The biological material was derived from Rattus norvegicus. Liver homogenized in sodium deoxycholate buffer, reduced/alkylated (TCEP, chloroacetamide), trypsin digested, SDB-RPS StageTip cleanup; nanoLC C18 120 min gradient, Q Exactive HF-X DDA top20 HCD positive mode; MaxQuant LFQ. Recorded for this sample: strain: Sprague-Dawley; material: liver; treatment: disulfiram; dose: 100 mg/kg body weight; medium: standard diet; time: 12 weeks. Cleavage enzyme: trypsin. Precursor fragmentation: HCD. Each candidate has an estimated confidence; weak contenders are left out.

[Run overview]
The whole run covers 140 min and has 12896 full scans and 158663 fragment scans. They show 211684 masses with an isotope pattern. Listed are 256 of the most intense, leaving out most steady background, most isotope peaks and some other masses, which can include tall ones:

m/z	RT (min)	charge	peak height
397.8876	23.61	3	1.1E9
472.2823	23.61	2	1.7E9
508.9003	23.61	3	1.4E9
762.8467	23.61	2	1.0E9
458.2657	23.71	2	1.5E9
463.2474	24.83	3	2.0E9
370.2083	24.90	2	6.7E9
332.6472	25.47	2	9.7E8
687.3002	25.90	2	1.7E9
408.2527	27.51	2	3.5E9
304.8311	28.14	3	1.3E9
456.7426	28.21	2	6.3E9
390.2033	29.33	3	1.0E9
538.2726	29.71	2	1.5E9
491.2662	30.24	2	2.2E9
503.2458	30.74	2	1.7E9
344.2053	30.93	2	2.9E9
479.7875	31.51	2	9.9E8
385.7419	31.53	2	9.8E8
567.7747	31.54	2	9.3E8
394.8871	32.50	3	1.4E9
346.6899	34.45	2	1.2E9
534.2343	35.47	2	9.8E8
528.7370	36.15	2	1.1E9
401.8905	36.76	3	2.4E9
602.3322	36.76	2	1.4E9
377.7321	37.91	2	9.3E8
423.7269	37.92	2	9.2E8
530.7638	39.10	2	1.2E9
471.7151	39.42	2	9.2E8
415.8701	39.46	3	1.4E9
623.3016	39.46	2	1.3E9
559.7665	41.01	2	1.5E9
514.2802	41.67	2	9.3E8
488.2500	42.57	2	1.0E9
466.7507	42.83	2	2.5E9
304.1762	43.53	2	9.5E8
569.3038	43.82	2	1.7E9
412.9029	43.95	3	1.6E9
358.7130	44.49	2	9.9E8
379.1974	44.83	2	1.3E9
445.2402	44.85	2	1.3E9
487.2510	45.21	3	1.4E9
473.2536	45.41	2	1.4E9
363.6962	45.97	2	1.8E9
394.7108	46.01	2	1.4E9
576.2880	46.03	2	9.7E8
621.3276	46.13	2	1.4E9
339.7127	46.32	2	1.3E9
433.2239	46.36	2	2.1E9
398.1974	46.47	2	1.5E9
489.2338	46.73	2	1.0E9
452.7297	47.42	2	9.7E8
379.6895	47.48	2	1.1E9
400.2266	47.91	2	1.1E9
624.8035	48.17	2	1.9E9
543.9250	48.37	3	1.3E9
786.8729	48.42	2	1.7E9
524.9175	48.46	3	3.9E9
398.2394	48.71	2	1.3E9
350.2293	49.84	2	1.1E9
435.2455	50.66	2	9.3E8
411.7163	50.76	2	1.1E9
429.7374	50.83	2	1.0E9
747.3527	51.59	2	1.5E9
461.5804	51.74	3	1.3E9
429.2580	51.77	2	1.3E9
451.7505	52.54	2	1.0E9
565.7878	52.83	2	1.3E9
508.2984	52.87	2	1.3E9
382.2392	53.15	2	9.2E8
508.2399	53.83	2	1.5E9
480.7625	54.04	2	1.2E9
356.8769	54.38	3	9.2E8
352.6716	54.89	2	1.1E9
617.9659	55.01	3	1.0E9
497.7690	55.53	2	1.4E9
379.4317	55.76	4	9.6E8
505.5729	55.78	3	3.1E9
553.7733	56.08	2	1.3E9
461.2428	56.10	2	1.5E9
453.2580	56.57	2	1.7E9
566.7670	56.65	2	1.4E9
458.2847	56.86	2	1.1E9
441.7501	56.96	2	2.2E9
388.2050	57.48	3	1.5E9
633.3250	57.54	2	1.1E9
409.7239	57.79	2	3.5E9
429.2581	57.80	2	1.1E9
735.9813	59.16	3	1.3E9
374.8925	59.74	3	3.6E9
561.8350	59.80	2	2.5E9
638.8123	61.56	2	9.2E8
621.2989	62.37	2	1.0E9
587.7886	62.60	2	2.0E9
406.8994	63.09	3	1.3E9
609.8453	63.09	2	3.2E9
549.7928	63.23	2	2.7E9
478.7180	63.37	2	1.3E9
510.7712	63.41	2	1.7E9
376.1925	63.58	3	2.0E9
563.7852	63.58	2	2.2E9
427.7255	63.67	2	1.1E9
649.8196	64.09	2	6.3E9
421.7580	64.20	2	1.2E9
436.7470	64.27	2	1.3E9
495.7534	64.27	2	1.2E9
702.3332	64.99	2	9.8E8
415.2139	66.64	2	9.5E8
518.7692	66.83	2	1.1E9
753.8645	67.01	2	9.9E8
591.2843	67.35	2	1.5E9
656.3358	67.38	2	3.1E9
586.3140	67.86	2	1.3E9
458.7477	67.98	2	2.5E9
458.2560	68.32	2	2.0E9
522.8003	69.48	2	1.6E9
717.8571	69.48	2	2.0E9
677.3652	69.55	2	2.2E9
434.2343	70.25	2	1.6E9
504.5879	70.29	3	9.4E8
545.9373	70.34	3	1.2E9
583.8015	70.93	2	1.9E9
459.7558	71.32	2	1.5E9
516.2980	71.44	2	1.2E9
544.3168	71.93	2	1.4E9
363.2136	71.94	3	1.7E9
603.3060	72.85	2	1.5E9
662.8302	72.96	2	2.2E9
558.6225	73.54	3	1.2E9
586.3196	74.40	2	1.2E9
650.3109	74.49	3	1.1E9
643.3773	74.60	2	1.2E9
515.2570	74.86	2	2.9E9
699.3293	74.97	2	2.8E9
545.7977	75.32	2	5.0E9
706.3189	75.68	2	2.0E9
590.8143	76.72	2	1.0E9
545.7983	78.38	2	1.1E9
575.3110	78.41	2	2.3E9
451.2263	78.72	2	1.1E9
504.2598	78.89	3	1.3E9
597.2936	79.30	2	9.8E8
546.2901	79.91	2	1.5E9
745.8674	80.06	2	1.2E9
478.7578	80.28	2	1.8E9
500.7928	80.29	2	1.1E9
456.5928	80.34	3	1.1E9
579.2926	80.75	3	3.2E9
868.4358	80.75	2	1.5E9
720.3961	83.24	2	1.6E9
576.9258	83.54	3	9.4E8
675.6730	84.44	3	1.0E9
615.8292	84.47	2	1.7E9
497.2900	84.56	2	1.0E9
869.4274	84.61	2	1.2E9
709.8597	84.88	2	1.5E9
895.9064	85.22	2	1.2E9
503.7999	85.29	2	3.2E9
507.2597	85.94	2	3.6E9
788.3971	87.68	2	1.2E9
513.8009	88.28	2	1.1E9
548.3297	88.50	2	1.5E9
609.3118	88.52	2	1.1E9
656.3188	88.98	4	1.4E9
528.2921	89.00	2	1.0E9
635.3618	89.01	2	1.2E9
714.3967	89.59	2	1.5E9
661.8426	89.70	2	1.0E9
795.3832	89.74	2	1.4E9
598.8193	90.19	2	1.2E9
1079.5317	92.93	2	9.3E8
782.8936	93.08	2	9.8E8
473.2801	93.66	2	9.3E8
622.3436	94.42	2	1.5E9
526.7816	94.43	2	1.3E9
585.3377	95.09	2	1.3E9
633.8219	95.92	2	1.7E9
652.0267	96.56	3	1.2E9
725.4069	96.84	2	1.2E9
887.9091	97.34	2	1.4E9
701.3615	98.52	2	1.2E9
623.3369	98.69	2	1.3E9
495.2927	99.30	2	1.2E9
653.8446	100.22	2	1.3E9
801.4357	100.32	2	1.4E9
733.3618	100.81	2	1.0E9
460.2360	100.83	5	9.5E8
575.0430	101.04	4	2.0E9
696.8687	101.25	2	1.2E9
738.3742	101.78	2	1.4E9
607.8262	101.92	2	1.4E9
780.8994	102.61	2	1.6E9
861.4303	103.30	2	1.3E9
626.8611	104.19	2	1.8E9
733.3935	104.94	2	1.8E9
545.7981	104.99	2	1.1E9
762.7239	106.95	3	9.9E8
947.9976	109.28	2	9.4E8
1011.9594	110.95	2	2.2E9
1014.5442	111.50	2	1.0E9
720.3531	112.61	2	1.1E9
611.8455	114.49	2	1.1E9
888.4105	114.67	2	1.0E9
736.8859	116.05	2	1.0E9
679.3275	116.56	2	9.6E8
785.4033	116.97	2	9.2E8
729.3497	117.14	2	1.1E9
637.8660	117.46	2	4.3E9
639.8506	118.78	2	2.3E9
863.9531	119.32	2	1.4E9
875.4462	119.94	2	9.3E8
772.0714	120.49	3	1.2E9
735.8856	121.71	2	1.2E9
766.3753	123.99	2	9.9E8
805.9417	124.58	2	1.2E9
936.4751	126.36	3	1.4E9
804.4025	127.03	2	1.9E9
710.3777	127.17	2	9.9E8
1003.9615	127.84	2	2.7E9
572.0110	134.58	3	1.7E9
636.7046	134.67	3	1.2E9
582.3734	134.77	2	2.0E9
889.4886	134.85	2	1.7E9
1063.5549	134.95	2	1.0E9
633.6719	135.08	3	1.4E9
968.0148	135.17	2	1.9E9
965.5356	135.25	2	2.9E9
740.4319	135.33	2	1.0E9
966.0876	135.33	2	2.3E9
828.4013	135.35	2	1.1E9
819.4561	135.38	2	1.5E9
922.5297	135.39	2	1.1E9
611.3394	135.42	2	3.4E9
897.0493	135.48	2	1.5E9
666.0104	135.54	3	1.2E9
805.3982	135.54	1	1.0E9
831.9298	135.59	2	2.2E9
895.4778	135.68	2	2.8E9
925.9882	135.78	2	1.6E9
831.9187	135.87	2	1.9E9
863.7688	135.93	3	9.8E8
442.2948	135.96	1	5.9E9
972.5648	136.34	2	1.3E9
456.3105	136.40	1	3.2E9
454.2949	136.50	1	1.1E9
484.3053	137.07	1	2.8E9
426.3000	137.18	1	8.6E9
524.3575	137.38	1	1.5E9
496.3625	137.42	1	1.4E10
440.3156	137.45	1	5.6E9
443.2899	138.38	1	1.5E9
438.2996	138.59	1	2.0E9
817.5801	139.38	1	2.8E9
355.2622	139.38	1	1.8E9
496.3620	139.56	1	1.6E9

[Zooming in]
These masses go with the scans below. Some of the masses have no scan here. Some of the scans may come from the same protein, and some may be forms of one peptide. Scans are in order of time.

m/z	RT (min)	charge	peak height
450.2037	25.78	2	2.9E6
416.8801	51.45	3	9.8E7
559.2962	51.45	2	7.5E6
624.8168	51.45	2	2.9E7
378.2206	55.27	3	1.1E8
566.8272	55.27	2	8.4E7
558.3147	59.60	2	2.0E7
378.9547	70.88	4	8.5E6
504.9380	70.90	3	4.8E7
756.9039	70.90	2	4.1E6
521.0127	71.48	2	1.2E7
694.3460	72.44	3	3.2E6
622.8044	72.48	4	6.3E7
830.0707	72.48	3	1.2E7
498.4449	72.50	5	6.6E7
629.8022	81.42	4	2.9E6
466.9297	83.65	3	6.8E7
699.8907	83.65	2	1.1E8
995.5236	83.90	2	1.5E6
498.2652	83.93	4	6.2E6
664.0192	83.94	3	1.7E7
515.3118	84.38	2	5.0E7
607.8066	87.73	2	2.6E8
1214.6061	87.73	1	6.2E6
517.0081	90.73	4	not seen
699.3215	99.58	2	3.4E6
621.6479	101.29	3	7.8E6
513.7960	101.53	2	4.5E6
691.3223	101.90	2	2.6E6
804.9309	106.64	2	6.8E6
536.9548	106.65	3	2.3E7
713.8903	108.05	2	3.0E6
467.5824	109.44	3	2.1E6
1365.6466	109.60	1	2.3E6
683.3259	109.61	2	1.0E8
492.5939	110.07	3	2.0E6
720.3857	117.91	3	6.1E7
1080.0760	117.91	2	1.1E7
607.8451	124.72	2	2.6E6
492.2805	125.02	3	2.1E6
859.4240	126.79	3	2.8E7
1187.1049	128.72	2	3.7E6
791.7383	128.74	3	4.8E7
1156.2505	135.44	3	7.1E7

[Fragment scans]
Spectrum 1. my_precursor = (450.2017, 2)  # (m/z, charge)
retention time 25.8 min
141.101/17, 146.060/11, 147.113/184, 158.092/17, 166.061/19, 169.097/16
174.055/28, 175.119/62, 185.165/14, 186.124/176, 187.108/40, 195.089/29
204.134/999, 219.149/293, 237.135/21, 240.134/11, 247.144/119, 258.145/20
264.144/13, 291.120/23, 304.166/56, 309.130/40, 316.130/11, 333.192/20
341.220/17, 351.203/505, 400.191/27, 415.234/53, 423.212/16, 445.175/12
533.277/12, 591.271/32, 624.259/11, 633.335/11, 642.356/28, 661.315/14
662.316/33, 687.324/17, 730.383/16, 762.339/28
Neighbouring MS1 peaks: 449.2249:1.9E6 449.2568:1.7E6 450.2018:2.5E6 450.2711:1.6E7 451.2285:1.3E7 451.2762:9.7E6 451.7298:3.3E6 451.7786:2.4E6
Marked peaks: {"147.113": "y1+", "591.271": "y4+", "762.339": "y6+", "195.089": "b2+", "309.130": "b3+", "624.259": "b5+", "258.145": "y2-H2O+", "291.120": "b3-H2O+"}
Candidate: HGNPW[Dioxidation]EK (prob. 40%) or none of these (prob. 60%)

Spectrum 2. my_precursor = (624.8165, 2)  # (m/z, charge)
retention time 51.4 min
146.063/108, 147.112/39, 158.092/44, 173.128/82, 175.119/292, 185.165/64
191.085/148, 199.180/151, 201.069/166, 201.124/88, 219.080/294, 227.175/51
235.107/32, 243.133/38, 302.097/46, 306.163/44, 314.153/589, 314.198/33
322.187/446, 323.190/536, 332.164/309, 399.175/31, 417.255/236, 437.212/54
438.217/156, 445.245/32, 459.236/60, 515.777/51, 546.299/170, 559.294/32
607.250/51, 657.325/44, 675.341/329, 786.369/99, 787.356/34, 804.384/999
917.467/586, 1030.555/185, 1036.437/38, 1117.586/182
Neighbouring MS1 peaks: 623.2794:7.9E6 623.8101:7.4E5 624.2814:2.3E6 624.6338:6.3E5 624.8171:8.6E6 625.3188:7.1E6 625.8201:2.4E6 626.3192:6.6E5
Marked peaks: {"175.119": "y1+", "417.255": "y4+", "546.299": "y5+", "675.341": "y6+", "804.384": "y7+", "917.467": "y8+", "459.236": "y8++", "1030.555": "y9+", "515.777": "y9++", "1117.586": "y10+", "559.294": "y10++", "219.080": "b2+", "332.164": "b3+", "445.245": "b4+", "158.092": "y1-NH3+", "657.325": "y6-H2O+", "786.369": "y7-H2O+", "787.356": "y7-NH3+", "201.069": "b2-H2O+", "314.153": "b3-H2O+", "191.085": "a2+", "173.128": "int SL-CO", "199.180": "int LI-CO", "201.124": "int SL", "227.175": "int LI", "243.133": "int IE"}
Candidate: MSLIEEEGGKR (prob. 99%)

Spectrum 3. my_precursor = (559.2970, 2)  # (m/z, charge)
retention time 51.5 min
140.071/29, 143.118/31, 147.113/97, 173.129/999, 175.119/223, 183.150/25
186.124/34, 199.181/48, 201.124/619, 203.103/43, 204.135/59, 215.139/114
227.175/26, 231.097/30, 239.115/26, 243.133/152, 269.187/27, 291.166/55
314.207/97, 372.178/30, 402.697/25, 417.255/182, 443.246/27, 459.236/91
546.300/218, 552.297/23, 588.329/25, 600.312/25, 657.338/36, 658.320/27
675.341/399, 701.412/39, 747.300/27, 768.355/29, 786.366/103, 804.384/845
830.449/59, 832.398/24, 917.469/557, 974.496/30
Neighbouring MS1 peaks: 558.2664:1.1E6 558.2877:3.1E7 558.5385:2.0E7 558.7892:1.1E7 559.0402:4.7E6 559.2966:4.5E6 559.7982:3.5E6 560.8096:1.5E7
Against scan 2, this peptide measures about 131.04 Da lighter. The two peak together, so the shorter may have broken off the longer in the ion source. The peaks in common include that scan's y1+, y4+, y5+, y6+, y7+, y8+ and y8++. Shifted by that mass: scan 2's b3+ to 201.124 (b2+ here), b4+ to 314.207 (b3+ here).
Marked peaks: {"175.119": "y1+", "417.255": "y4+", "546.300": "y5+", "675.341": "y6+", "804.384": "y7+", "402.697": "y7++", "917.469": "y8+", "459.236": "y8++", "201.124": "b2+", "314.207": "b3+", "443.246": "b4+", "657.338": "y6-H2O+", "658.320": "y6-NH3+", "786.366": "y7-H2O+", "173.129": "a2+", "186.124": "int GK", "199.181": "int LI-CO", "215.139": "int IE-CO", "227.175": "int LI", "243.133": "int IE", "372.178": "int IEE"}
Candidate: SLIEEEGGKR (prob. 99%)

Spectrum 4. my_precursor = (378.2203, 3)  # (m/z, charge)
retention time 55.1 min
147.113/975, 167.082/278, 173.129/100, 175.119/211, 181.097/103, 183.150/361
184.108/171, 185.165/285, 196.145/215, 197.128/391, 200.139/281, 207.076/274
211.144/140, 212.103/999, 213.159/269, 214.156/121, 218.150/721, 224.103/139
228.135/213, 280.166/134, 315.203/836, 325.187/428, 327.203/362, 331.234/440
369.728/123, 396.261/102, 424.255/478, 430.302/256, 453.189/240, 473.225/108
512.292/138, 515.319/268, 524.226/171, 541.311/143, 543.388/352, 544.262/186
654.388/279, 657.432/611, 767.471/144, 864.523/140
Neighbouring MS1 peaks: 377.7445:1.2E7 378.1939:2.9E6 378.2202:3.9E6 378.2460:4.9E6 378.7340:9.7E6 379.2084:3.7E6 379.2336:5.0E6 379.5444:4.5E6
Marked peaks: {"147.113": "y1+", "654.388": "y6+", "767.471": "y7+", "864.523": "y8+", "424.255": "y8-NH3++"}
Candidate: NGPPIIHSGIK (prob. 99%)

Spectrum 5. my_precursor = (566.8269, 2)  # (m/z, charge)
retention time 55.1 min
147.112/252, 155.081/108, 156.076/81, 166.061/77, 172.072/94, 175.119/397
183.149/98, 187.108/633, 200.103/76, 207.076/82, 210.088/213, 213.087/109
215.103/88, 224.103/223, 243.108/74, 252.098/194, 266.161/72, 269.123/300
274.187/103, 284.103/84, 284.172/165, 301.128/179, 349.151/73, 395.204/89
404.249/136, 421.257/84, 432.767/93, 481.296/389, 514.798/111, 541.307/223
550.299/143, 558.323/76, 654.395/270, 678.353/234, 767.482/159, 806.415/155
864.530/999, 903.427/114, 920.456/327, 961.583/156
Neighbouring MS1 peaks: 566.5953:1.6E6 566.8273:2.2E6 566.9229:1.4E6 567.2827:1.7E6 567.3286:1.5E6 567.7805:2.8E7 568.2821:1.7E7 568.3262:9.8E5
The same neutral mass as scan 4, in a different charge state and at about the same time. Shared peaks include scan 4's y1+, y6+, y7+ and y8+.
Marked peaks: {"147.112": "y1+", "404.249": "y4+", "541.307": "y5+", "654.395": "y6+", "767.482": "y7+", "864.530": "y8+", "432.767": "y8++", "961.583": "y9+", "481.296": "y9++", "172.072": "b2+", "269.123": "b3+", "252.098": "b3-NH3+", "349.151": "b4-NH3+", "558.323": "p-NH3++", "155.081": "int GP", "395.204": "int IHSG"}
Candidate: NGPPIIHSGIK (prob. 99%)
Probable co-eluting peptide: DVNQQEFVR (2+, m/z 567.78): y1+ 175.119, b2+ 215.103, y2+ 274.187, y3+ 421.257, y4+ 550.299, y5+ 678.353, y6+ 806.415, y7+ 920.456

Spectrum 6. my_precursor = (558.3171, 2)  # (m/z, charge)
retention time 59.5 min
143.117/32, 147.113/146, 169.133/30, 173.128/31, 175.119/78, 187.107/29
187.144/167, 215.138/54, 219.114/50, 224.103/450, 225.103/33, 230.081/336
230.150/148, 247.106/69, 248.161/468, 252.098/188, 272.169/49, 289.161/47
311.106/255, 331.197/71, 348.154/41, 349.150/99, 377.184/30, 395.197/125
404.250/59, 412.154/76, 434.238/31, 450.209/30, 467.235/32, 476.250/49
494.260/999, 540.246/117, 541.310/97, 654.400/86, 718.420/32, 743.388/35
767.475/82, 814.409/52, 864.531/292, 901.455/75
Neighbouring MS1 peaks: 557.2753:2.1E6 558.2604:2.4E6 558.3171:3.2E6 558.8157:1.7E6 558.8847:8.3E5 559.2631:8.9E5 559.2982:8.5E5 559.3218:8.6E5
Against scan 4, this peptide measures about 17.02 Da lighter. Recurring here: scan 4's y1+, y7+ and y8+.
Marked peaks: {"147.113": "y1+", "404.250": "y4+", "541.310": "y5+", "767.475": "y7+", "864.531": "y8+", "252.098": "b3+", "349.150": "b4+", "224.103": "a3+"}
Candidate: N[Ammonia-loss]GPPIIHSGIK (prob. 70%) or none of these (prob. 30%)

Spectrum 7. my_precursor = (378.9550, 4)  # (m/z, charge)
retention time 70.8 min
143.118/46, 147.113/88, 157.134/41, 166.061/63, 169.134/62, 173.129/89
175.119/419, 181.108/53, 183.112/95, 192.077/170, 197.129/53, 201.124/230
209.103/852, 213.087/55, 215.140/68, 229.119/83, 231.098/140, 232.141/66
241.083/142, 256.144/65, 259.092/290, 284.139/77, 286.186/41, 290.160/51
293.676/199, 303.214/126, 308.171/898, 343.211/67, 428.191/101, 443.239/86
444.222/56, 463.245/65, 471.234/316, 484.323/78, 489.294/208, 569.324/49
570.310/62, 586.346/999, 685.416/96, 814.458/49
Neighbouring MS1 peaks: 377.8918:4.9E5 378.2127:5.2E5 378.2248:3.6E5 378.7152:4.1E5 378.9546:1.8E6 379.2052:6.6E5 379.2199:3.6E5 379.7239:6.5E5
Marked peaks: {"175.119": "y1+", "303.214": "y2+", "489.294": "y3+", "586.346": "y4+", "293.676": "y4++", "685.416": "y5+", "343.211": "y5++", "814.458": "y6+", "209.103": "b2+", "308.171": "b3+", "471.234": "b4+", "570.310": "b5+", "286.186": "y2-NH3+", "569.324": "y4-NH3+", "463.245": "y7-H2O++", "290.160": "b3-H2O+", "181.108": "a2+", "443.239": "a4+", "169.134": "int VP-CO", "197.129": "int VP", "201.124": "int VE-CO", "229.119": "int VE", "231.098": "int EE-CO", "241.083": "int EE-H2O", "256.144": "int PW-CO", "259.092": "int EE", "284.139": "int PW"}
Candidate: AHVYVEEVPWKR (prob. 99%)

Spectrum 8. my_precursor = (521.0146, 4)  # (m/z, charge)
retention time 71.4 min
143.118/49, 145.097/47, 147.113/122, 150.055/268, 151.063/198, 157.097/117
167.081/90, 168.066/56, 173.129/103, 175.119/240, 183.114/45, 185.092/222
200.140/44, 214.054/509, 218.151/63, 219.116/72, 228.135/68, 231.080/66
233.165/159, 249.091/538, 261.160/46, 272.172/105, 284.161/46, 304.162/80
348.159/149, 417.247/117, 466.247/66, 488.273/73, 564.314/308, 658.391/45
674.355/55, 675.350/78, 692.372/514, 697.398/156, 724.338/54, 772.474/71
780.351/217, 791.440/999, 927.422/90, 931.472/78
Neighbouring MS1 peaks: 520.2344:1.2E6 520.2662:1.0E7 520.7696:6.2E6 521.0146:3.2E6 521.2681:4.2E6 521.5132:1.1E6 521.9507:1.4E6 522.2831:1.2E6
Marked peaks: {"147.113": "y1+", "218.151": "y2+", "658.391": "y7+", "228.135": "b2+", "200.140": "a2+"}
Candidate: INM[Oxidation]AHLC[Carbamidomethyl]IVGC[Carbamidomethyl]HAVNGVAK isolated at M+1 (prob. 50%) or none of these (prob. 50%)

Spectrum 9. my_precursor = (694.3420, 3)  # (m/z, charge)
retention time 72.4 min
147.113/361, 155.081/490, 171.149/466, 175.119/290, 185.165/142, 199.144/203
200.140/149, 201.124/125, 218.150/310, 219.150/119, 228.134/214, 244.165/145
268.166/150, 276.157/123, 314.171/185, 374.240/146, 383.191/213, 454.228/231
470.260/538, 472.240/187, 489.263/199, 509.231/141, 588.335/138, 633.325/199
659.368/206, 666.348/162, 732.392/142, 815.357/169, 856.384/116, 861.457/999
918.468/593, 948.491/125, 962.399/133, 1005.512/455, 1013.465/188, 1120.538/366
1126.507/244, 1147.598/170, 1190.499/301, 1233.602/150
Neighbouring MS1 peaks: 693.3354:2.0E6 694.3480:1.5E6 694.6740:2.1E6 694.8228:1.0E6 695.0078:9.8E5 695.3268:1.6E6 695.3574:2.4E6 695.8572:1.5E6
Marked peaks: {"147.113": "y1+", "218.150": "y2+", "374.240": "y4+", "489.263": "y5+", "588.335": "y6+", "659.368": "y7+", "228.134": "b2+", "856.384": "b7+", "201.124": "y2-NH3+", "472.240": "y5-NH3+", "200.140": "a2+"}
Candidate: INM[Oxidation]AHLC[Carbamidomethyl]IVGC[Carbamidomethyl]HAVN[Deamidated]GVAK (prob. 95%)

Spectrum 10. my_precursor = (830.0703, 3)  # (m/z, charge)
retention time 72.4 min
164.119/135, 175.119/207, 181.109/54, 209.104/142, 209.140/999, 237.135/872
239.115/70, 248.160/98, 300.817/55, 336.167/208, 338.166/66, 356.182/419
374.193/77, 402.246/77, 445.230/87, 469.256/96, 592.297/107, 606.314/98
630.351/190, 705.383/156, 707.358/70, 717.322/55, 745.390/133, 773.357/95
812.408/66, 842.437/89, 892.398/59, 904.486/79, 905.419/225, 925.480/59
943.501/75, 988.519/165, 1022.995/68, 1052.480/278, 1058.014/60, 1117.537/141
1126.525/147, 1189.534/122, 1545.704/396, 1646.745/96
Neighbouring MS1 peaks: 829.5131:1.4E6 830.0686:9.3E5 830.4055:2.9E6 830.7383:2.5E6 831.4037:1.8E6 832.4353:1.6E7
Marked peaks: {"175.119": "y1+", "402.246": "y3+", "630.351": "y5+", "745.390": "y6+", "905.419": "y7+", "1052.480": "y8+", "1189.534": "y9+", "1545.704": "y13+", "773.357": "y13++", "1646.745": "y14+", "892.398": "y15++", "1058.014": "y18++", "1126.525": "y19++", "237.135": "b2+", "374.193": "b3+", "445.230": "b4+", "592.297": "b5+", "705.383": "b6+", "842.437": "b7+", "943.501": "b8+", "1117.537": "y19-H2O++", "356.182": "b3-H2O+", "925.480": "b8-H2O+", "209.140": "a2+", "181.109": "int HA-CO", "209.104": "int HA", "239.115": "int HT", "336.167": "int HTP", "469.256": "int HAFI"}
Candidate: HVHAFIHTPTGTHFC[Carbamidomethyl]DVEQVR (prob. 99%)

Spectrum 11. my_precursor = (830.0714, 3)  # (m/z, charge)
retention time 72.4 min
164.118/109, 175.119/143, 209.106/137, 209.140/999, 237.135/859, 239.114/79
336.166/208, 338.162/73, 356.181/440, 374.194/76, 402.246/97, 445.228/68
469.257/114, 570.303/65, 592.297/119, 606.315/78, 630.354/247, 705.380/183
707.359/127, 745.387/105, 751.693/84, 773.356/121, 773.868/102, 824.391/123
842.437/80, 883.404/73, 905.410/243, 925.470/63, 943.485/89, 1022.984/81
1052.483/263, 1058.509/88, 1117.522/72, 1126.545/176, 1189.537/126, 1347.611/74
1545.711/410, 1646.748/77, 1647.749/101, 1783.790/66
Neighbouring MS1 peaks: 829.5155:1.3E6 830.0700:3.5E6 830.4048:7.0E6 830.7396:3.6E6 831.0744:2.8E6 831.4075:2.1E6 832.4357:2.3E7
The same precursor as scan 10 and at about the same time. Shared peaks include that scan's y6+, y7+, y8+, y9+, y13+, y13++, y14+ and y19++.
Marked peaks: {"175.119": "y1+", "402.246": "y3+", "630.354": "y5+", "745.387": "y6+", "905.410": "y7+", "1052.483": "y8+", "1189.537": "y9+", "1347.611": "y11+", "1545.711": "y13+", "773.356": "y13++", "1646.748": "y14+", "1783.790": "y15+", "1126.545": "y19++", "237.135": "b2+", "374.194": "b3+", "445.228": "b4+", "592.297": "b5+", "705.380": "b6+", "842.437": "b7+", "943.485": "b8+", "883.404": "y15-H2O++", "1117.522": "y19-H2O++", "356.181": "b3-H2O+", "925.470": "b8-H2O+", "209.140": "a2+", "824.391": "p-NH3+++", "239.114": "int HT", "336.166": "int HTP", "469.257": "int HAFI", "1647.749": "y14+ M+1"}
Candidate: HVHAFIHTPTGTHFC[Carbamidomethyl]DVEQVR (prob. 99%)

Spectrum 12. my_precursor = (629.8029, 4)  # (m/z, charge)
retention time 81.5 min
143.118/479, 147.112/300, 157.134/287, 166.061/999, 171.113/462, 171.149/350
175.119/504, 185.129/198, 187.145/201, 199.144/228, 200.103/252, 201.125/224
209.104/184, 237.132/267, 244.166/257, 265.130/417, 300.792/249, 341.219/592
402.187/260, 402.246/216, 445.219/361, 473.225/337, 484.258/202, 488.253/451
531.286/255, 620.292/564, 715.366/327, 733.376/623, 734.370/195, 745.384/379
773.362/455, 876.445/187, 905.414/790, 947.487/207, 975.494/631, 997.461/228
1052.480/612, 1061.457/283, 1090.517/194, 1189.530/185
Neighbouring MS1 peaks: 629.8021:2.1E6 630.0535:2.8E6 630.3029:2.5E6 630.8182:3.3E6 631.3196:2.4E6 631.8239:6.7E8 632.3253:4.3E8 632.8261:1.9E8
Compared with scan 11, this peptide measures about 27.99 Da heavier. The peaks in common include scan 11's y1+, y3+, y6+, y7+, y8+, y9+ and y13++. Moved by the same mass: that scan's b2+ to 265.130, b3+ to 402.187, b4+ to 473.225, b5+ to 620.292, b6+ to 733.376.
Marked peaks: {"175.119": "y1+", "402.246": "y3+", "531.286": "y4+", "745.384": "y6+", "905.414": "y7+", "1052.480": "y8+", "1189.530": "y9+", "773.362": "y13++", "166.061": "b1+", "265.130": "b2+", "402.187": "b3+", "473.225": "b4+", "620.292": "b5+", "733.376": "b6+", "715.366": "b6-H2O+", "237.132": "a2+", "209.104": "int HA"}
Candidate: [Formyl]-HVHAFIHTPTGTHFC[Carbamidomethyl]DVEQVR (prob. 90%)

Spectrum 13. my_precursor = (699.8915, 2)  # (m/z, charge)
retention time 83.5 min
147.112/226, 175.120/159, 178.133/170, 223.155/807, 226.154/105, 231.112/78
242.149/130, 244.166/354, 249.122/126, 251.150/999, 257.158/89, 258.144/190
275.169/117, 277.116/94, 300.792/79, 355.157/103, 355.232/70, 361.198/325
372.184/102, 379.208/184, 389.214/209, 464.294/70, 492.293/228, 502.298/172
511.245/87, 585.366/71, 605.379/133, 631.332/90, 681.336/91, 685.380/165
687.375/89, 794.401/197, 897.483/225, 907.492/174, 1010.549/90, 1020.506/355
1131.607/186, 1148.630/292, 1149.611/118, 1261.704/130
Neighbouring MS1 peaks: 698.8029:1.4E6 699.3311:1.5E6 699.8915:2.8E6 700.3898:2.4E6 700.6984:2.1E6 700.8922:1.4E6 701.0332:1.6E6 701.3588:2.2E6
Marked peaks: {"147.112": "y1+", "275.169": "y2+", "389.214": "y3+", "502.298": "y4+", "794.401": "y6+", "907.492": "y7+", "1148.630": "y9+", "1261.704": "y10+", "251.150": "b2+", "379.208": "b3+", "492.293": "b4+", "605.379": "b5+", "897.483": "b7+", "257.158": "y2-H2O+", "258.144": "y2-NH3+", "372.184": "y3-NH3+", "1131.607": "y9-NH3+", "361.198": "b3-H2O+", "223.155": "a2+", "464.294": "a4+", "242.149": "int LQ", "355.232": "int LQI"}
Candidate: HLQIIYEINQK (prob. 99%)

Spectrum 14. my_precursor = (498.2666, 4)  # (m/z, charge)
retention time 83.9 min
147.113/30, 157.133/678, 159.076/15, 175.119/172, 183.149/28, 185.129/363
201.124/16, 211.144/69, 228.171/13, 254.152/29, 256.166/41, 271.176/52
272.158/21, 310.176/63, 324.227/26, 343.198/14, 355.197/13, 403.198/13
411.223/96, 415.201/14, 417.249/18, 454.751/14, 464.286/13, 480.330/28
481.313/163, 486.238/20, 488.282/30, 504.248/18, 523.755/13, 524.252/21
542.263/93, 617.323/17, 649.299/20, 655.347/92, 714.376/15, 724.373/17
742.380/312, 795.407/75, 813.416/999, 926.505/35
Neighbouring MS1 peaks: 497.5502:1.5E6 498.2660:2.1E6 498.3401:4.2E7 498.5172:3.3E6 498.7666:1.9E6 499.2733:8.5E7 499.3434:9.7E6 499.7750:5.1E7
Marked peaks: {"175.119": "y1+", "417.249": "y3+", "488.282": "y4+", "617.323": "y5+", "714.376": "y6+", "523.755": "b9-H2O++", "524.252": "b9-NH3++"}
Candidate: KTFAYTNHTVLPEALER (prob. 90%)

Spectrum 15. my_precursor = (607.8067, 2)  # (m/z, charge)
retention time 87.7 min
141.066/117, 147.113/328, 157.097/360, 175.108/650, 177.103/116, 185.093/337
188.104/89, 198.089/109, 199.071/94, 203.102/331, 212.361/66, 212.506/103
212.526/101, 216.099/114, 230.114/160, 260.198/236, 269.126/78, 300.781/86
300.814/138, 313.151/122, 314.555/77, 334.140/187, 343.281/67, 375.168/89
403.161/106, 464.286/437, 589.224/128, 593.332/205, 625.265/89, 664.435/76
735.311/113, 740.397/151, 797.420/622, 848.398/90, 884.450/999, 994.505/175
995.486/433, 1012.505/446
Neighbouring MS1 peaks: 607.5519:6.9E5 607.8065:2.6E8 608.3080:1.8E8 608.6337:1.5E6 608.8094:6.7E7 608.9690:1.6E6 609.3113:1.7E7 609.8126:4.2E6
Marked peaks: {"147.113": "y1+", "260.198": "y2+", "464.286": "y4+", "593.332": "y5+", "740.397": "y6+", "797.420": "y7+", "884.450": "y8+", "1012.505": "y9+", "203.102": "b2+", "994.505": "y9-H2O+", "995.486": "y9-NH3+", "185.093": "b2-H2O+", "313.151": "b3-H2O+", "175.108": "a2+", "188.104": "int QS-CO", "198.089": "int QS-H2O", "216.099": "int QS", "230.114": "int TQ", "334.140": "int GFE"}
Candidate: TTQSGFEGFIK (prob. 99%)

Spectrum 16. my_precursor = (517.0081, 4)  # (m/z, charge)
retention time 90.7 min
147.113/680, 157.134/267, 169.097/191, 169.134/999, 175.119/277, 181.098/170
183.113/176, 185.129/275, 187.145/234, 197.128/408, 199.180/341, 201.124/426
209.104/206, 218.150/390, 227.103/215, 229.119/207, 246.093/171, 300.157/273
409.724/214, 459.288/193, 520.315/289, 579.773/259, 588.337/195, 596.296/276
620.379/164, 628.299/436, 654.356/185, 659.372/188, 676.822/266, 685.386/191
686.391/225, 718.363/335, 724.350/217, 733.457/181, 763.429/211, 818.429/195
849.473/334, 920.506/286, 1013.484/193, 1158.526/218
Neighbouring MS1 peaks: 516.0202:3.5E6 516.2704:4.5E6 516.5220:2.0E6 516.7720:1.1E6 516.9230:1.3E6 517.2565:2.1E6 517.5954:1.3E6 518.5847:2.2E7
Relative to scan 9, the neutral mass is about 16.00 Da lighter. Shared peaks include scan 9's y1+, y2+, y6+ and y7+.
Marked peaks: {"147.113": "y1+", "218.150": "y2+", "588.337": "y6+", "659.372": "y7+", "1013.484": "y10+", "201.124": "y2-NH3+"}
Candidate: INMAHLC[Carbamidomethyl]IVGC[Carbamidomethyl]HAVN[Deamidated]GVAK (prob. 65%) or none of these (prob. 35%)

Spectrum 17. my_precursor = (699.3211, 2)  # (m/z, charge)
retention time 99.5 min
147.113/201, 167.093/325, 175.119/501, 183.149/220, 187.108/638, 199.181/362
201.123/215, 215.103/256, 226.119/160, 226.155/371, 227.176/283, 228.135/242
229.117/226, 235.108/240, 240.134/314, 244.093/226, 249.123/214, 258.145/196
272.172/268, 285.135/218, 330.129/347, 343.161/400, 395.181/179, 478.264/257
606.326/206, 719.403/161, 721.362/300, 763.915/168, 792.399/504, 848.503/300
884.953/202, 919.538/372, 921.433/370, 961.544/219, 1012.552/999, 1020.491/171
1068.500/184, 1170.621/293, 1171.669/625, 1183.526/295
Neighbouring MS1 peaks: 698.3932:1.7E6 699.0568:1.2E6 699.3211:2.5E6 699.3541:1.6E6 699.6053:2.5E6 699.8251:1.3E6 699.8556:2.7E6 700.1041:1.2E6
Marked peaks: {"175.119": "y1+", "721.362": "y6+", "792.399": "y7+", "921.433": "y8+", "1068.500": "y9+", "1183.526": "y10+", "215.103": "b2+", "330.129": "b3+", "187.108": "a2+", "228.135": "int GAV"}
Candidate: DVDFEATW[Dioxidation]GAVR (prob. 80%) or none of these (prob. 20%)

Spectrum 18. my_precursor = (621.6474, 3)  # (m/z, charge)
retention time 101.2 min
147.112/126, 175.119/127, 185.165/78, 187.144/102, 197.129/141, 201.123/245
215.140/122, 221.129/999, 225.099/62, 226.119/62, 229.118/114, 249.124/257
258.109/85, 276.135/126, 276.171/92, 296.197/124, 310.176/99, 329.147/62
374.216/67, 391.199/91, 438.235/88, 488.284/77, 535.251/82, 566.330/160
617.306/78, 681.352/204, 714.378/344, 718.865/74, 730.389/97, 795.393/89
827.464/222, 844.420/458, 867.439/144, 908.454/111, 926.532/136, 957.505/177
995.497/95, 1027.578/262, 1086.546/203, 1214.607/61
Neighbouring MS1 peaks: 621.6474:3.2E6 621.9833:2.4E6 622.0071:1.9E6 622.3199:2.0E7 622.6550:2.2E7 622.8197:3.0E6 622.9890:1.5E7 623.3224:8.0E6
Against scan 14, this peptide measures about 127.12 Da lighter. The peaks in common include scan 14's y1+, y4+ and y6+.
Marked peaks: {"175.119": "y1+", "488.284": "y4+", "714.378": "y6+", "827.464": "y7+", "926.532": "y8+", "1027.578": "y9+", "249.124": "b2+", "221.129": "a2+"}
Candidate: TFAYTN[Deamidated]HTVLPEALER (prob. 80%) or none of these (prob. 20%)

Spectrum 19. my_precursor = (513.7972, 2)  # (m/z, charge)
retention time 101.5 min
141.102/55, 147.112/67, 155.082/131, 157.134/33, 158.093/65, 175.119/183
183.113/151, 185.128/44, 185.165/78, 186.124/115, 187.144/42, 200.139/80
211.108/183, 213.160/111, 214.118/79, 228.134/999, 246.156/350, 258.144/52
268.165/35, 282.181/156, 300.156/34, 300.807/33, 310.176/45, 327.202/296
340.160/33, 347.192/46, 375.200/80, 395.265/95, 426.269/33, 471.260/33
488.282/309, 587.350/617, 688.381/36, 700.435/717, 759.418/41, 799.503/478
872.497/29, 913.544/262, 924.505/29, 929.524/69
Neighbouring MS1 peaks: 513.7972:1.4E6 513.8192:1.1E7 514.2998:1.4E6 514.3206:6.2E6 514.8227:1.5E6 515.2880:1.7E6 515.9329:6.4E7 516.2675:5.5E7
Marked peaks: {"147.112": "y1+", "347.192": "y3+", "688.381": "y6+", "759.418": "y7+", "872.497": "y8+", "929.524": "y9+", "155.082": "b2+", "268.165": "b3+", "258.144": "y2-H2O+"}
Candidate: PGLADLIAEK (prob. 85%) or none of these (prob. 15%)

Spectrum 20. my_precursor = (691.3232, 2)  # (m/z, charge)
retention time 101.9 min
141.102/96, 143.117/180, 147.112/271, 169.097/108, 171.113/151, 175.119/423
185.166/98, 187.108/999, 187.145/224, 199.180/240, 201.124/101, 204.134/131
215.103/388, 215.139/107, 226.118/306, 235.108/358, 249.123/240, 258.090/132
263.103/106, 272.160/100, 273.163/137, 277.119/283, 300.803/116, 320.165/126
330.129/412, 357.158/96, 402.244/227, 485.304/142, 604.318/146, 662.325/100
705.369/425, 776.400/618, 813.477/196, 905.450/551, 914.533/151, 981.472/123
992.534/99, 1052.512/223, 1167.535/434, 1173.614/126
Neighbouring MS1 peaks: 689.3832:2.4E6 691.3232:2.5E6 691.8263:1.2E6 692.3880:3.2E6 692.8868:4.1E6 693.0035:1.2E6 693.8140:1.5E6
Marked peaks: {"175.119": "y1+", "402.244": "y4+", "604.318": "y5+", "705.369": "y6+", "776.400": "y7+", "905.450": "y8+", "1052.512": "y9+", "1167.535": "y10+", "215.103": "b2+", "330.129": "b3+", "187.108": "a2+", "143.117": "int AV-CO", "171.113": "int AV", "235.108": "int DF-CO", "249.123": "int FE-CO", "263.103": "int DF", "277.119": "int FE"}
Candidate: DVDFEATW[Oxidation]GAVR (prob. 90%)

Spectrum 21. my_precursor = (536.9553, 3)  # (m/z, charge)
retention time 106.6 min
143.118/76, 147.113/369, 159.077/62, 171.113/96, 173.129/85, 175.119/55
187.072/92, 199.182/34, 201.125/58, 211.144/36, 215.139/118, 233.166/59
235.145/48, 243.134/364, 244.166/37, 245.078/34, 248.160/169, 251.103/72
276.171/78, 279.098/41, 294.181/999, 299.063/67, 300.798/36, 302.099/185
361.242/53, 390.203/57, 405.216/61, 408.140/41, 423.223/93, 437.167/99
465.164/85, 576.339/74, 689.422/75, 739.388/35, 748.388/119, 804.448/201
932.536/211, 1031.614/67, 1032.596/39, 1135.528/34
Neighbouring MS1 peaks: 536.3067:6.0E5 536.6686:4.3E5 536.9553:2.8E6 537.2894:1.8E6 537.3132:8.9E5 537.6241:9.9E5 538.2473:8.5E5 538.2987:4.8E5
Marked peaks: {"147.113": "y1+", "248.160": "y2+", "361.242": "y3+", "576.339": "y5+", "689.422": "y6+", "804.448": "y7+", "932.536": "y8+", "1031.614": "y9+", "748.388": "y13++", "171.113": "b2+", "739.388": "y13-H2O++", "143.118": "a2+", "302.099": "int GED", "408.140": "int EDY", "465.164": "int GEDY"}
Candidate: IGEDYVKDLSQLTK (prob. 99%)

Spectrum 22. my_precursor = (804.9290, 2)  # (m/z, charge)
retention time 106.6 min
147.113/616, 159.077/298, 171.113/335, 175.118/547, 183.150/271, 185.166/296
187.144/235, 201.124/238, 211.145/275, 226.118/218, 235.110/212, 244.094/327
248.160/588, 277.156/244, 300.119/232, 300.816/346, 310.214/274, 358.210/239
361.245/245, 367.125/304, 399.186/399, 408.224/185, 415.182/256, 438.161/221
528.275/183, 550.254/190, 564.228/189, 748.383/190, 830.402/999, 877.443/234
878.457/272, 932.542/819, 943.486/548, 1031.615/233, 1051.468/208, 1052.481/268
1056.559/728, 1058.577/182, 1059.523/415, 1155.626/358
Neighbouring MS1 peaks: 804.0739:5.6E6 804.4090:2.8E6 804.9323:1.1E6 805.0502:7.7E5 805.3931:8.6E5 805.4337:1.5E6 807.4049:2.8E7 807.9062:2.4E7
Same neutral mass as scan 21, at another charge and at about the same time. The peaks in common include scan 21's b2+, y1+, y2+, y3+, y8+, y9+ and y13++.
Marked peaks: {"147.113": "y1+", "248.160": "y2+", "361.245": "y3+", "932.542": "y8+", "1031.615": "y9+", "748.383": "y13++", "171.113": "b2+", "415.182": "b4+"}
Candidate: IGEDYVKDLSQLTK (prob. 99%)

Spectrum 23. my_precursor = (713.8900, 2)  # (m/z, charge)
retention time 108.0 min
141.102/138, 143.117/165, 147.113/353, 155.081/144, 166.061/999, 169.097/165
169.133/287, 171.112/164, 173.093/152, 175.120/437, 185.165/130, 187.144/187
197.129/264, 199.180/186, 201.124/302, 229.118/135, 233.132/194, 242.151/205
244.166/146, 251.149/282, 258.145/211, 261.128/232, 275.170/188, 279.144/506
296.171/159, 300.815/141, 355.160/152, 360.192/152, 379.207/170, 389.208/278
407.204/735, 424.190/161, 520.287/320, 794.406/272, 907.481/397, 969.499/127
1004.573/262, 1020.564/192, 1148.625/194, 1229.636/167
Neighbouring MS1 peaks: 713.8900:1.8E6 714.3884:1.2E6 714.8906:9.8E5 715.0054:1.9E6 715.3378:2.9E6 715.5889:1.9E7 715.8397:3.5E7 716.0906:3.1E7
Relative to scan 13, this peptide measures about 28.00 Da heavier. Shared peaks include scan 13's y1+, y2+, y3+, y6+, y7+ and y9+. Shifted by that mass: that scan's b2+ to 279.144, b3+ to 407.204, b4+ to 520.287.
Marked peaks: {"147.113": "y1+", "275.170": "y2+", "389.208": "y3+", "794.406": "y6+", "907.481": "y7+", "1020.564": "y8+", "1148.625": "y9+", "166.061": "b1+", "279.144": "b2+", "407.204": "b3+", "520.287": "b4+", "258.145": "y2-NH3+", "251.149": "a2+", "379.207": "a3+", "242.151": "int LQ"}
Candidate: [Formyl]-HLQIIYEINQK (prob. 90%)

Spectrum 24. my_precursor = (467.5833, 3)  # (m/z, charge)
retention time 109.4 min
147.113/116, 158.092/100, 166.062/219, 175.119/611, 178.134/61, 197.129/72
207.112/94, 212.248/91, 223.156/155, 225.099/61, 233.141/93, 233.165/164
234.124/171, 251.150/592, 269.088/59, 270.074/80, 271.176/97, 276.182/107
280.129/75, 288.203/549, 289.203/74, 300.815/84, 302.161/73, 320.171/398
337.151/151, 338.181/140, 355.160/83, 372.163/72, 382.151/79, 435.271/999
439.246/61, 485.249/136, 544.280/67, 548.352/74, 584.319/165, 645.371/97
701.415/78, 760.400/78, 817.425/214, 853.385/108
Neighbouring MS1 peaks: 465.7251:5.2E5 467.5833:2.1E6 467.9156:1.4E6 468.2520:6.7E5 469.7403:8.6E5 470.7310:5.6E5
Marked peaks: {"175.119": "y1+", "288.203": "y2+", "435.271": "y3+", "548.352": "y4+", "645.371": "y5+", "760.400": "y6+", "817.425": "y7+", "251.150": "b2+", "338.181": "b3+", "485.249": "b4+", "584.319": "b5+", "853.385": "b8+", "158.092": "y1-NH3+", "271.176": "y2-NH3+", "233.141": "b2-H2O+", "320.171": "b3-H2O+", "234.124": "b4-H2O++", "223.156": "a2+", "225.099": "int HS", "270.074": "int GDD[Dehydrated]"}
Candidate: LHSFVGDD[Dehydrated]IFLR (prob. 75%) or LHSFVGD[Dehydrated]DIFLR (prob. 15%)

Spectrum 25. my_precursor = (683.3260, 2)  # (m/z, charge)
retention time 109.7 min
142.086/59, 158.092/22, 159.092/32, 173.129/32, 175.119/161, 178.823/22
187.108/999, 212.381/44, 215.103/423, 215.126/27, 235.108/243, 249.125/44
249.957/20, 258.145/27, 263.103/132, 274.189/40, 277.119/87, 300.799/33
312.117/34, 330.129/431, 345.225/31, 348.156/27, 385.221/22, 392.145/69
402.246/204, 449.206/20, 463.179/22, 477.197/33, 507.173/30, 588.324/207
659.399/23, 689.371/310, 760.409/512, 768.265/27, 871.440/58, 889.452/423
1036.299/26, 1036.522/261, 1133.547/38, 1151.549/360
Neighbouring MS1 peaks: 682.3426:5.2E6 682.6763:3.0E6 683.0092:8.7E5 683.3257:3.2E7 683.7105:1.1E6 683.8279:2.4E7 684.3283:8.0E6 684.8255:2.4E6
Compared with scan 20, this peptide measures about 15.99 Da lighter. Recurring here: scan 20's b2+, b3+, y1+ and y4+. Shifted by that mass: scan 20's y5+ to 588.324, y6+ to 689.371, y7+ to 760.409, y8+ to 889.452, y9+ to 1036.522.
Marked peaks: {"175.119": "y1+", "274.189": "y2+", "345.225": "y3+", "402.246": "y4+", "588.324": "y5+", "689.371": "y6+", "760.409": "y7+", "889.452": "y8+", "1036.522": "y9+", "1151.549": "y10+", "215.103": "b2+", "330.129": "b3+", "477.197": "b4+", "158.092": "y1-NH3+", "385.221": "y4-NH3+", "871.440": "y8-H2O+", "1133.547": "y10-H2O+", "312.117": "b3-H2O+", "187.108": "a2+", "449.206": "a4+", "235.108": "int DF-CO", "249.125": "int FE-CO", "263.103": "int DF", "277.119": "int FE", "348.156": "int FEA", "392.145": "int DFE", "463.179": "int DFEA", "159.092": "imm(W)"}
Candidate: DVDFEATWGAVR (prob. 99%)

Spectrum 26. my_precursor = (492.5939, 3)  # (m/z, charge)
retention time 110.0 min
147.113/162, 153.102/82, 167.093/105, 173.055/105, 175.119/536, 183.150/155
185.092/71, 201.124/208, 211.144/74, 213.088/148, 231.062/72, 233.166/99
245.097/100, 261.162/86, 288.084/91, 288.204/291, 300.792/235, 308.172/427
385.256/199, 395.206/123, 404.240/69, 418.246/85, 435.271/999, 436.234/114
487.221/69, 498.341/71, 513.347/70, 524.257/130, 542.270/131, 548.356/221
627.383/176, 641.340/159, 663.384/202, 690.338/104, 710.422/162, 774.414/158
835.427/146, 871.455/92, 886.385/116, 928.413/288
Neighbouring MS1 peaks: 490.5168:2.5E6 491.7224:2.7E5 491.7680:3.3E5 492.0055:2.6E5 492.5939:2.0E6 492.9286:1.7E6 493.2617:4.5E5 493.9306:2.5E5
Marked peaks: {"175.119": "y1+", "288.204": "y2+", "435.271": "y3+", "548.356": "y4+", "663.384": "y5+", "835.427": "y7+", "308.172": "b2+", "395.206": "b3+", "542.270": "b4+", "641.340": "b5+", "928.413": "b8+", "418.246": "y3-NH3+", "524.257": "b4-H2O+", "173.055": "int GD", "231.062": "int DD", "233.166": "int IF-CO", "261.162": "int IF", "288.084": "int GDD"}
Candidate: [Carbamidomethyl]-LHSFVGDDIFLR (prob. 50%) or LH[Carbamidomethyl]SFVGDDIFLR (prob. 25%) or none of these (prob. 25%)

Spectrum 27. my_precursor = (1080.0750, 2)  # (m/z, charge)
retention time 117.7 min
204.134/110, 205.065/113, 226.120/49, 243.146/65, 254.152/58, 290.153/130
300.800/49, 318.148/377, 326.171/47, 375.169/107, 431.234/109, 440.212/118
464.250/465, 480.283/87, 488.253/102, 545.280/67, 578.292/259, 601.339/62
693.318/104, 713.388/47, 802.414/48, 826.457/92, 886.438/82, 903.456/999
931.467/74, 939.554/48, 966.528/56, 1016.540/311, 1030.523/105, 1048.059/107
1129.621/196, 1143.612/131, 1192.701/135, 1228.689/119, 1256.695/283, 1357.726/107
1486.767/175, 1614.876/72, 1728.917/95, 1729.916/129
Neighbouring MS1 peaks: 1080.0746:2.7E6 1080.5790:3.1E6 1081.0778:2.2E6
Marked peaks: {"204.134": "y2+", "464.250": "y4+", "578.292": "y5+", "693.318": "y6+", "903.456": "y8+", "1016.540": "y9+", "1129.621": "y10+", "1228.689": "y11+", "1357.726": "y12+", "1486.767": "y13+", "1614.876": "y14+", "1728.917": "y15+", "205.065": "b2+", "318.148": "b3+", "431.234": "b4+", "545.280": "b5+", "802.414": "b7+", "931.467": "b8+", "1030.523": "b9+", "1143.612": "b10+", "1256.695": "b11+", "886.438": "y8-NH3+", "254.152": "b3-CH4SO+", "966.528": "b9-CH4SO+", "290.153": "a3+", "243.146": "int NK", "326.171": "int PLD", "375.169": "int NPY", "440.212": "int PLDN", "1729.916": "y15+ M+1"}
Candidate: M[Oxidation]GLINKEEVLLPLDNPYGK (prob. 99%)

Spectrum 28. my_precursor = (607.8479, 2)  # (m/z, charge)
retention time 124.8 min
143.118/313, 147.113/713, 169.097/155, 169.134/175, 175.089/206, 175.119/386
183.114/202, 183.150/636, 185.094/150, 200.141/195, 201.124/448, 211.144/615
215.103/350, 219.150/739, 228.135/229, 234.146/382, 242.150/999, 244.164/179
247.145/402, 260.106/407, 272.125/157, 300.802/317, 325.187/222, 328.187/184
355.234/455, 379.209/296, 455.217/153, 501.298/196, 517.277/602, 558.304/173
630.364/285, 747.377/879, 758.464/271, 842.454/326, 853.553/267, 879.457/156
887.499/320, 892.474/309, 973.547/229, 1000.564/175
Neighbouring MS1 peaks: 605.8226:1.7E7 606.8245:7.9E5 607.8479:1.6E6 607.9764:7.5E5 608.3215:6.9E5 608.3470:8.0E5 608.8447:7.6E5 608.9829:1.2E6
Marked peaks: {"147.113": "y1+", "234.146": "y2+", "517.277": "y4+", "630.364": "y5+", "758.464": "y6+", "887.499": "y7+", "558.304": "y9++", "215.103": "b2+", "328.187": "b3+"}
Candidate: VDIEKLPWSK (prob. 90%)

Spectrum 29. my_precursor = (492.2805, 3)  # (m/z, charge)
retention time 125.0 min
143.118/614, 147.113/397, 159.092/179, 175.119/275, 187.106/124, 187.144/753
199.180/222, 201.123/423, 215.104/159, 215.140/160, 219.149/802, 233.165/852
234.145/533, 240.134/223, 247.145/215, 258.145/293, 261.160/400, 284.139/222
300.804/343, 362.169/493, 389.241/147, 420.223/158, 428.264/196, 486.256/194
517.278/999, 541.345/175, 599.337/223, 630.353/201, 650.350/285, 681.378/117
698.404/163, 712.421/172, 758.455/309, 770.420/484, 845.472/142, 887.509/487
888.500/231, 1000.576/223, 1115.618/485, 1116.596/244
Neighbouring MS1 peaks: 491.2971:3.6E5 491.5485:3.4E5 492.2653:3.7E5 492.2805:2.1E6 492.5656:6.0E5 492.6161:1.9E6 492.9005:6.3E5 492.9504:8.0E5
Against scan 28, this peptide measures about 260.14 Da heavier. Recurring here: that scan's y1+, y2+, y4+, y5+, y6+ and y7+.
Marked peaks: {"147.113": "y1+", "234.145": "y2+", "420.223": "y3+", "517.278": "y4+", "630.353": "y5+", "758.455": "y6+", "887.509": "y7+", "1000.576": "y8+", "1115.618": "y9+", "681.378": "y11++", "261.160": "b2+", "845.472": "b7+", "599.337": "y10-NH3++", "233.165": "a2+", "187.106": "int VD-CO", "215.104": "int VD", "219.149": "int FV-CO", "240.134": "int EK-H2O", "247.145": "int FV", "258.145": "int EK", "284.139": "int PW", "362.169": "int FVD", "486.256": "int DIEK", "159.092": "imm(W)"}
Candidate: IFVDIEKLPWSK (prob. 99%)

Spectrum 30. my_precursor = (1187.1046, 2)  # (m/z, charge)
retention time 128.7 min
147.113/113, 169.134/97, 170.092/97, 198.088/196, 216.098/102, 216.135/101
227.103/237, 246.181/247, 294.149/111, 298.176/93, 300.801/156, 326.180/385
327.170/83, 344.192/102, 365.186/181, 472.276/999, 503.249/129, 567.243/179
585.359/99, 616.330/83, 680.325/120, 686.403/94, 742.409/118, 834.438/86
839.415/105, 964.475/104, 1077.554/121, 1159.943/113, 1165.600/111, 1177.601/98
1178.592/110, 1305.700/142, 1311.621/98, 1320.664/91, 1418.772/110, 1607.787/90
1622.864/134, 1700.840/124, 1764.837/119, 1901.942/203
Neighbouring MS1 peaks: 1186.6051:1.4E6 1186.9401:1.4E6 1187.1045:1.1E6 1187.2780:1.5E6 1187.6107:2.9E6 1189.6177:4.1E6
Relative to scan 15, the neutral mass is about 1158.60 Da heavier. The peaks in common include that scan's y1+. Moved by the same mass: scan 15's y2+ to 1418.772 (y12+ here), y4+ to 1622.864 (y14+ here).
Marked peaks: {"147.113": "y1+", "246.181": "y2+", "472.276": "y4+", "585.359": "y5+", "686.403": "y6+", "1177.601": "y10+", "1305.700": "y11+", "1418.772": "y12+", "1622.864": "y14+", "1311.621": "b12+", "1901.942": "b17+", "1077.554": "y19-NH3++", "1178.592": "p-NH3++", "227.103": "int PE"}
Candidate: TTQSGFEGFIKDQFTTLPEVK (prob. 99%)
Probable co-eluting peptide: QSKPVTTPEEIAQVATISANGDKDIGNIISDAM[Oxidation]K (3+, m/z 1186.61): b2+ 216.098, y2+ 294.149, b3+ 344.192, y3+ 365.186, y5+ 567.243, y6+ 680.325, b7+ 742.409, y9+ 964.475, y17+ 1764.837

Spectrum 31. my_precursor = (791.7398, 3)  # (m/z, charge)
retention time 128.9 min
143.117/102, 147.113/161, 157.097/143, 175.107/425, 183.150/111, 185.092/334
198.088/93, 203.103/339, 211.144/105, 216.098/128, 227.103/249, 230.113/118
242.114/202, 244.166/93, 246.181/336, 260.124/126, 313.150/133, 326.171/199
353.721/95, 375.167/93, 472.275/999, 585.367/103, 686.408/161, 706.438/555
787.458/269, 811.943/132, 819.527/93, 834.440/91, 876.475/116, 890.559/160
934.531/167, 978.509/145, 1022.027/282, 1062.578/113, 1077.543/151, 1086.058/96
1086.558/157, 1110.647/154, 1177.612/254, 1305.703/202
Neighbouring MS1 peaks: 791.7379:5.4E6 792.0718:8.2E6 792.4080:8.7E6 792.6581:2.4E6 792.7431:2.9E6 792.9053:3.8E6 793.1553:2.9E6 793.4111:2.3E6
The same neutral mass as scan 30, at another charge and at about the same time. Shared peaks include that scan's y1+, y2+, y4+, y5+, y6+, y10+ and y11+.
Marked peaks: {"147.113": "y1+", "246.181": "y2+", "472.275": "y4+", "585.367": "y5+", "686.408": "y6+", "787.458": "y7+", "934.531": "y8+", "1062.578": "y9+", "1177.612": "y10+", "1305.703": "y11+", "811.943": "y14++", "876.475": "y15++", "978.509": "y17++", "1022.027": "y18++", "1086.058": "y19++", "203.103": "b2+", "1077.543": "y19-NH3++", "185.092": "b2-H2O+", "313.150": "b3-H2O+", "175.107": "a2+", "183.150": "int LP-CO", "198.088": "int QS-H2O", "211.144": "int LP", "216.098": "int QS", "227.103": "int PE", "230.113": "int TQ", "326.171": "int PEV", "1086.558": "y19++ M+1"}
Candidate: TTQSGFEGFIKDQFTTLPEVK (prob. 99%)

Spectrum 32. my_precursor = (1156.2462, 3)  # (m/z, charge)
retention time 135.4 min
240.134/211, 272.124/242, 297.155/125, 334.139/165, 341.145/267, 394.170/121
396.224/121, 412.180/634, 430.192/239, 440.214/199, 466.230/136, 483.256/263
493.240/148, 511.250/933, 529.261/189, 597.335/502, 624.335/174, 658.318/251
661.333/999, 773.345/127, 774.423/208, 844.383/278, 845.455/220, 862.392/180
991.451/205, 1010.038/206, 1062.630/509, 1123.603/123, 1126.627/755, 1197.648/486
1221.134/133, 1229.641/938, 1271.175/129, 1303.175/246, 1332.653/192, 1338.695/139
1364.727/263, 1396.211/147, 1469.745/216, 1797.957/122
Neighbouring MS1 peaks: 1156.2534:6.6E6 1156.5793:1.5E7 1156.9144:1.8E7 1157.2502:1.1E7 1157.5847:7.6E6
Marked peaks: {"661.333": "y5+", "774.423": "y6+", "845.455": "y7+", "1126.627": "y10+", "1364.727": "y12+", "1010.038": "y18++", "1123.603": "y20++", "1229.641": "y22++", "1303.175": "y23++", "1338.695": "y24++", "1396.211": "y25++", "1469.745": "y26++", "272.124": "b3+", "430.192": "b5+", "529.261": "b6+", "862.392": "b9+", "597.335": "y5-CH4SO+", "1062.630": "y10-CH4SO+", "1197.648": "y22-CH4SO++", "1221.134": "y22-NH3++", "1271.175": "y23-CH4SO++", "412.180": "b5-H2O+", "511.250": "b6-H2O+", "658.318": "b7-H2O+", "773.345": "b8-H2O+", "844.383": "b9-H2O+", "991.451": "b10-H2O+", "334.139": "int FDA", "341.145": "int PDQ", "440.214": "int PDQV", "624.335": "int PDQVAI"}
Candidate: DGVGTVFDAFPDQVAIQLNDTHPALAIPELM[Oxidation]R (prob. 90%)

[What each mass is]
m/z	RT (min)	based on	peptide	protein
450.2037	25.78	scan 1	HGNPW[Dioxidation]EK (only a guess)	Pygl, if the peptide is right
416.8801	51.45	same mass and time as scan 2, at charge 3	MSLIEEEGGKR	Pygl
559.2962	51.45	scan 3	SLIEEEGGKR	Pygl
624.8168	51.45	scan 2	MSLIEEEGGKR	Pygl
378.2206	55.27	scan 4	NGPPIIHSGIK	Uox
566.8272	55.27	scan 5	NGPPIIHSGIK	Uox
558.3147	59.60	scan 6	N[Ammonia-loss]GPPIIHSGIK (uncertain)	Uox, if the peptide is right
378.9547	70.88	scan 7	AHVYVEEVPWKR	Uox
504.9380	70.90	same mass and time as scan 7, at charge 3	AHVYVEEVPWKR	Uox
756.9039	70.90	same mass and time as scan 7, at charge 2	AHVYVEEVPWKR	Uox
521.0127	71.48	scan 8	INM[Oxidation]AHLC[Carbamidomethyl]IVGC[Carbamidomethyl]HAVNGVAK isolated at M+1 (only a guess)	Pygl, if the peptide is right
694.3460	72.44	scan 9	INM[Oxidation]AHLC[Carbamidomethyl]IVGC[Carbamidomethyl]HAVN[Deamidated]GVAK	Pygl
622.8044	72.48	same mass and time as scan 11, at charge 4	HVHAFIHTPTGTHFC[Carbamidomethyl]DVEQVR	Uox
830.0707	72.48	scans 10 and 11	HVHAFIHTPTGTHFC[Carbamidomethyl]DVEQVR	Uox
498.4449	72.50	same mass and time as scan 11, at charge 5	HVHAFIHTPTGTHFC[Carbamidomethyl]DVEQVR	Uox
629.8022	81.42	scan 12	[Formyl]-HVHAFIHTPTGTHFC[Carbamidomethyl]DVEQVR	Uox
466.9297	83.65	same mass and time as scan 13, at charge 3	HLQIIYEINQK	Pygl
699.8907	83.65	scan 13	HLQIIYEINQK	Pygl
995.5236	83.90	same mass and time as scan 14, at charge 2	KTFAYTNHTVLPEALER	Pygl
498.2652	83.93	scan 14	KTFAYTNHTVLPEALER	Pygl
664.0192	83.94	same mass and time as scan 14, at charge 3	KTFAYTNHTVLPEALER	Pygl
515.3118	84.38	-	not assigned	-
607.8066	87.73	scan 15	TTQSGFEGFIK	Uox
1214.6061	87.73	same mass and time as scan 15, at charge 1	TTQSGFEGFIK	Uox
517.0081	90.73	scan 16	INMAHLC[Carbamidomethyl]IVGC[Carbamidomethyl]HAVN[Deamidated]GVAK (uncertain)	Pygl, if the peptide is right
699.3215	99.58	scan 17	DVDFEATW[Dioxidation]GAVR (uncertain)	Uox, if the peptide is right
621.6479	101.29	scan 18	TFAYTN[Deamidated]HTVLPEALER (uncertain)	Pygl, if the peptide is right
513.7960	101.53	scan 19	PGLADLIAEK	Pygl
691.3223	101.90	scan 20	DVDFEATW[Oxidation]GAVR	Uox
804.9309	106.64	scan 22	IGEDYVKDLSQLTK	Pygl
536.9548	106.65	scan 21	IGEDYVKDLSQLTK	Pygl
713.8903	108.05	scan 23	[Formyl]-HLQIIYEINQK	Pygl
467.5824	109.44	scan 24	LHSFVGDD[Dehydrated]IFLR (site uncertain)	Pygl
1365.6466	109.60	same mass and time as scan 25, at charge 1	DVDFEATWGAVR	Uox
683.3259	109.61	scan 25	DVDFEATWGAVR	Uox
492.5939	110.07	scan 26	[Carbamidomethyl]-LHSFVGDDIFLR (only a guess)	Pygl, if the peptide is right
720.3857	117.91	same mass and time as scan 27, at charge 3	M[Oxidation]GLINKEEVLLPLDNPYGK	Uox
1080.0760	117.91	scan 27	M[Oxidation]GLINKEEVLLPLDNPYGK	Uox
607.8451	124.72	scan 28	VDIEKLPWSK	Pygl
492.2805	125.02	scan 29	IFVDIEKLPWSK	Pygl
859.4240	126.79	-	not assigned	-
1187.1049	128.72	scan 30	TTQSGFEGFIKDQFTTLPEVK	Uox
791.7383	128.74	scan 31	TTQSGFEGFIKDQFTTLPEVK	Uox
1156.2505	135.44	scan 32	DGVGTVFDAFPDQVAIQLNDTHPALAIPELM[Oxidation]R	Pygl

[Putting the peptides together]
- Scans 2, 3, 9, 13, 14, 19, 21, 22, 23, 24, 28, 29 and 32: 11 peptides of Glycogen phosphorylase, liver form (Pygl, P09811). These scans cover residues 321-364, 371-387, 400-410, 429-458 and 498-533 of its 850 residues. Scans 1, 8, 16, 18 and 26 may belong here too.
- Scans 4, 5, 7, 10, 11, 12, 15, 20, 25, 27, 30 and 31: 7 peptides of Uricase (Uox, P09118). These scans cover residues 108-119, 127-158, 165-185, 203-214 and 272-290 of its 303 residues. Scans 6 and 17 may belong here too.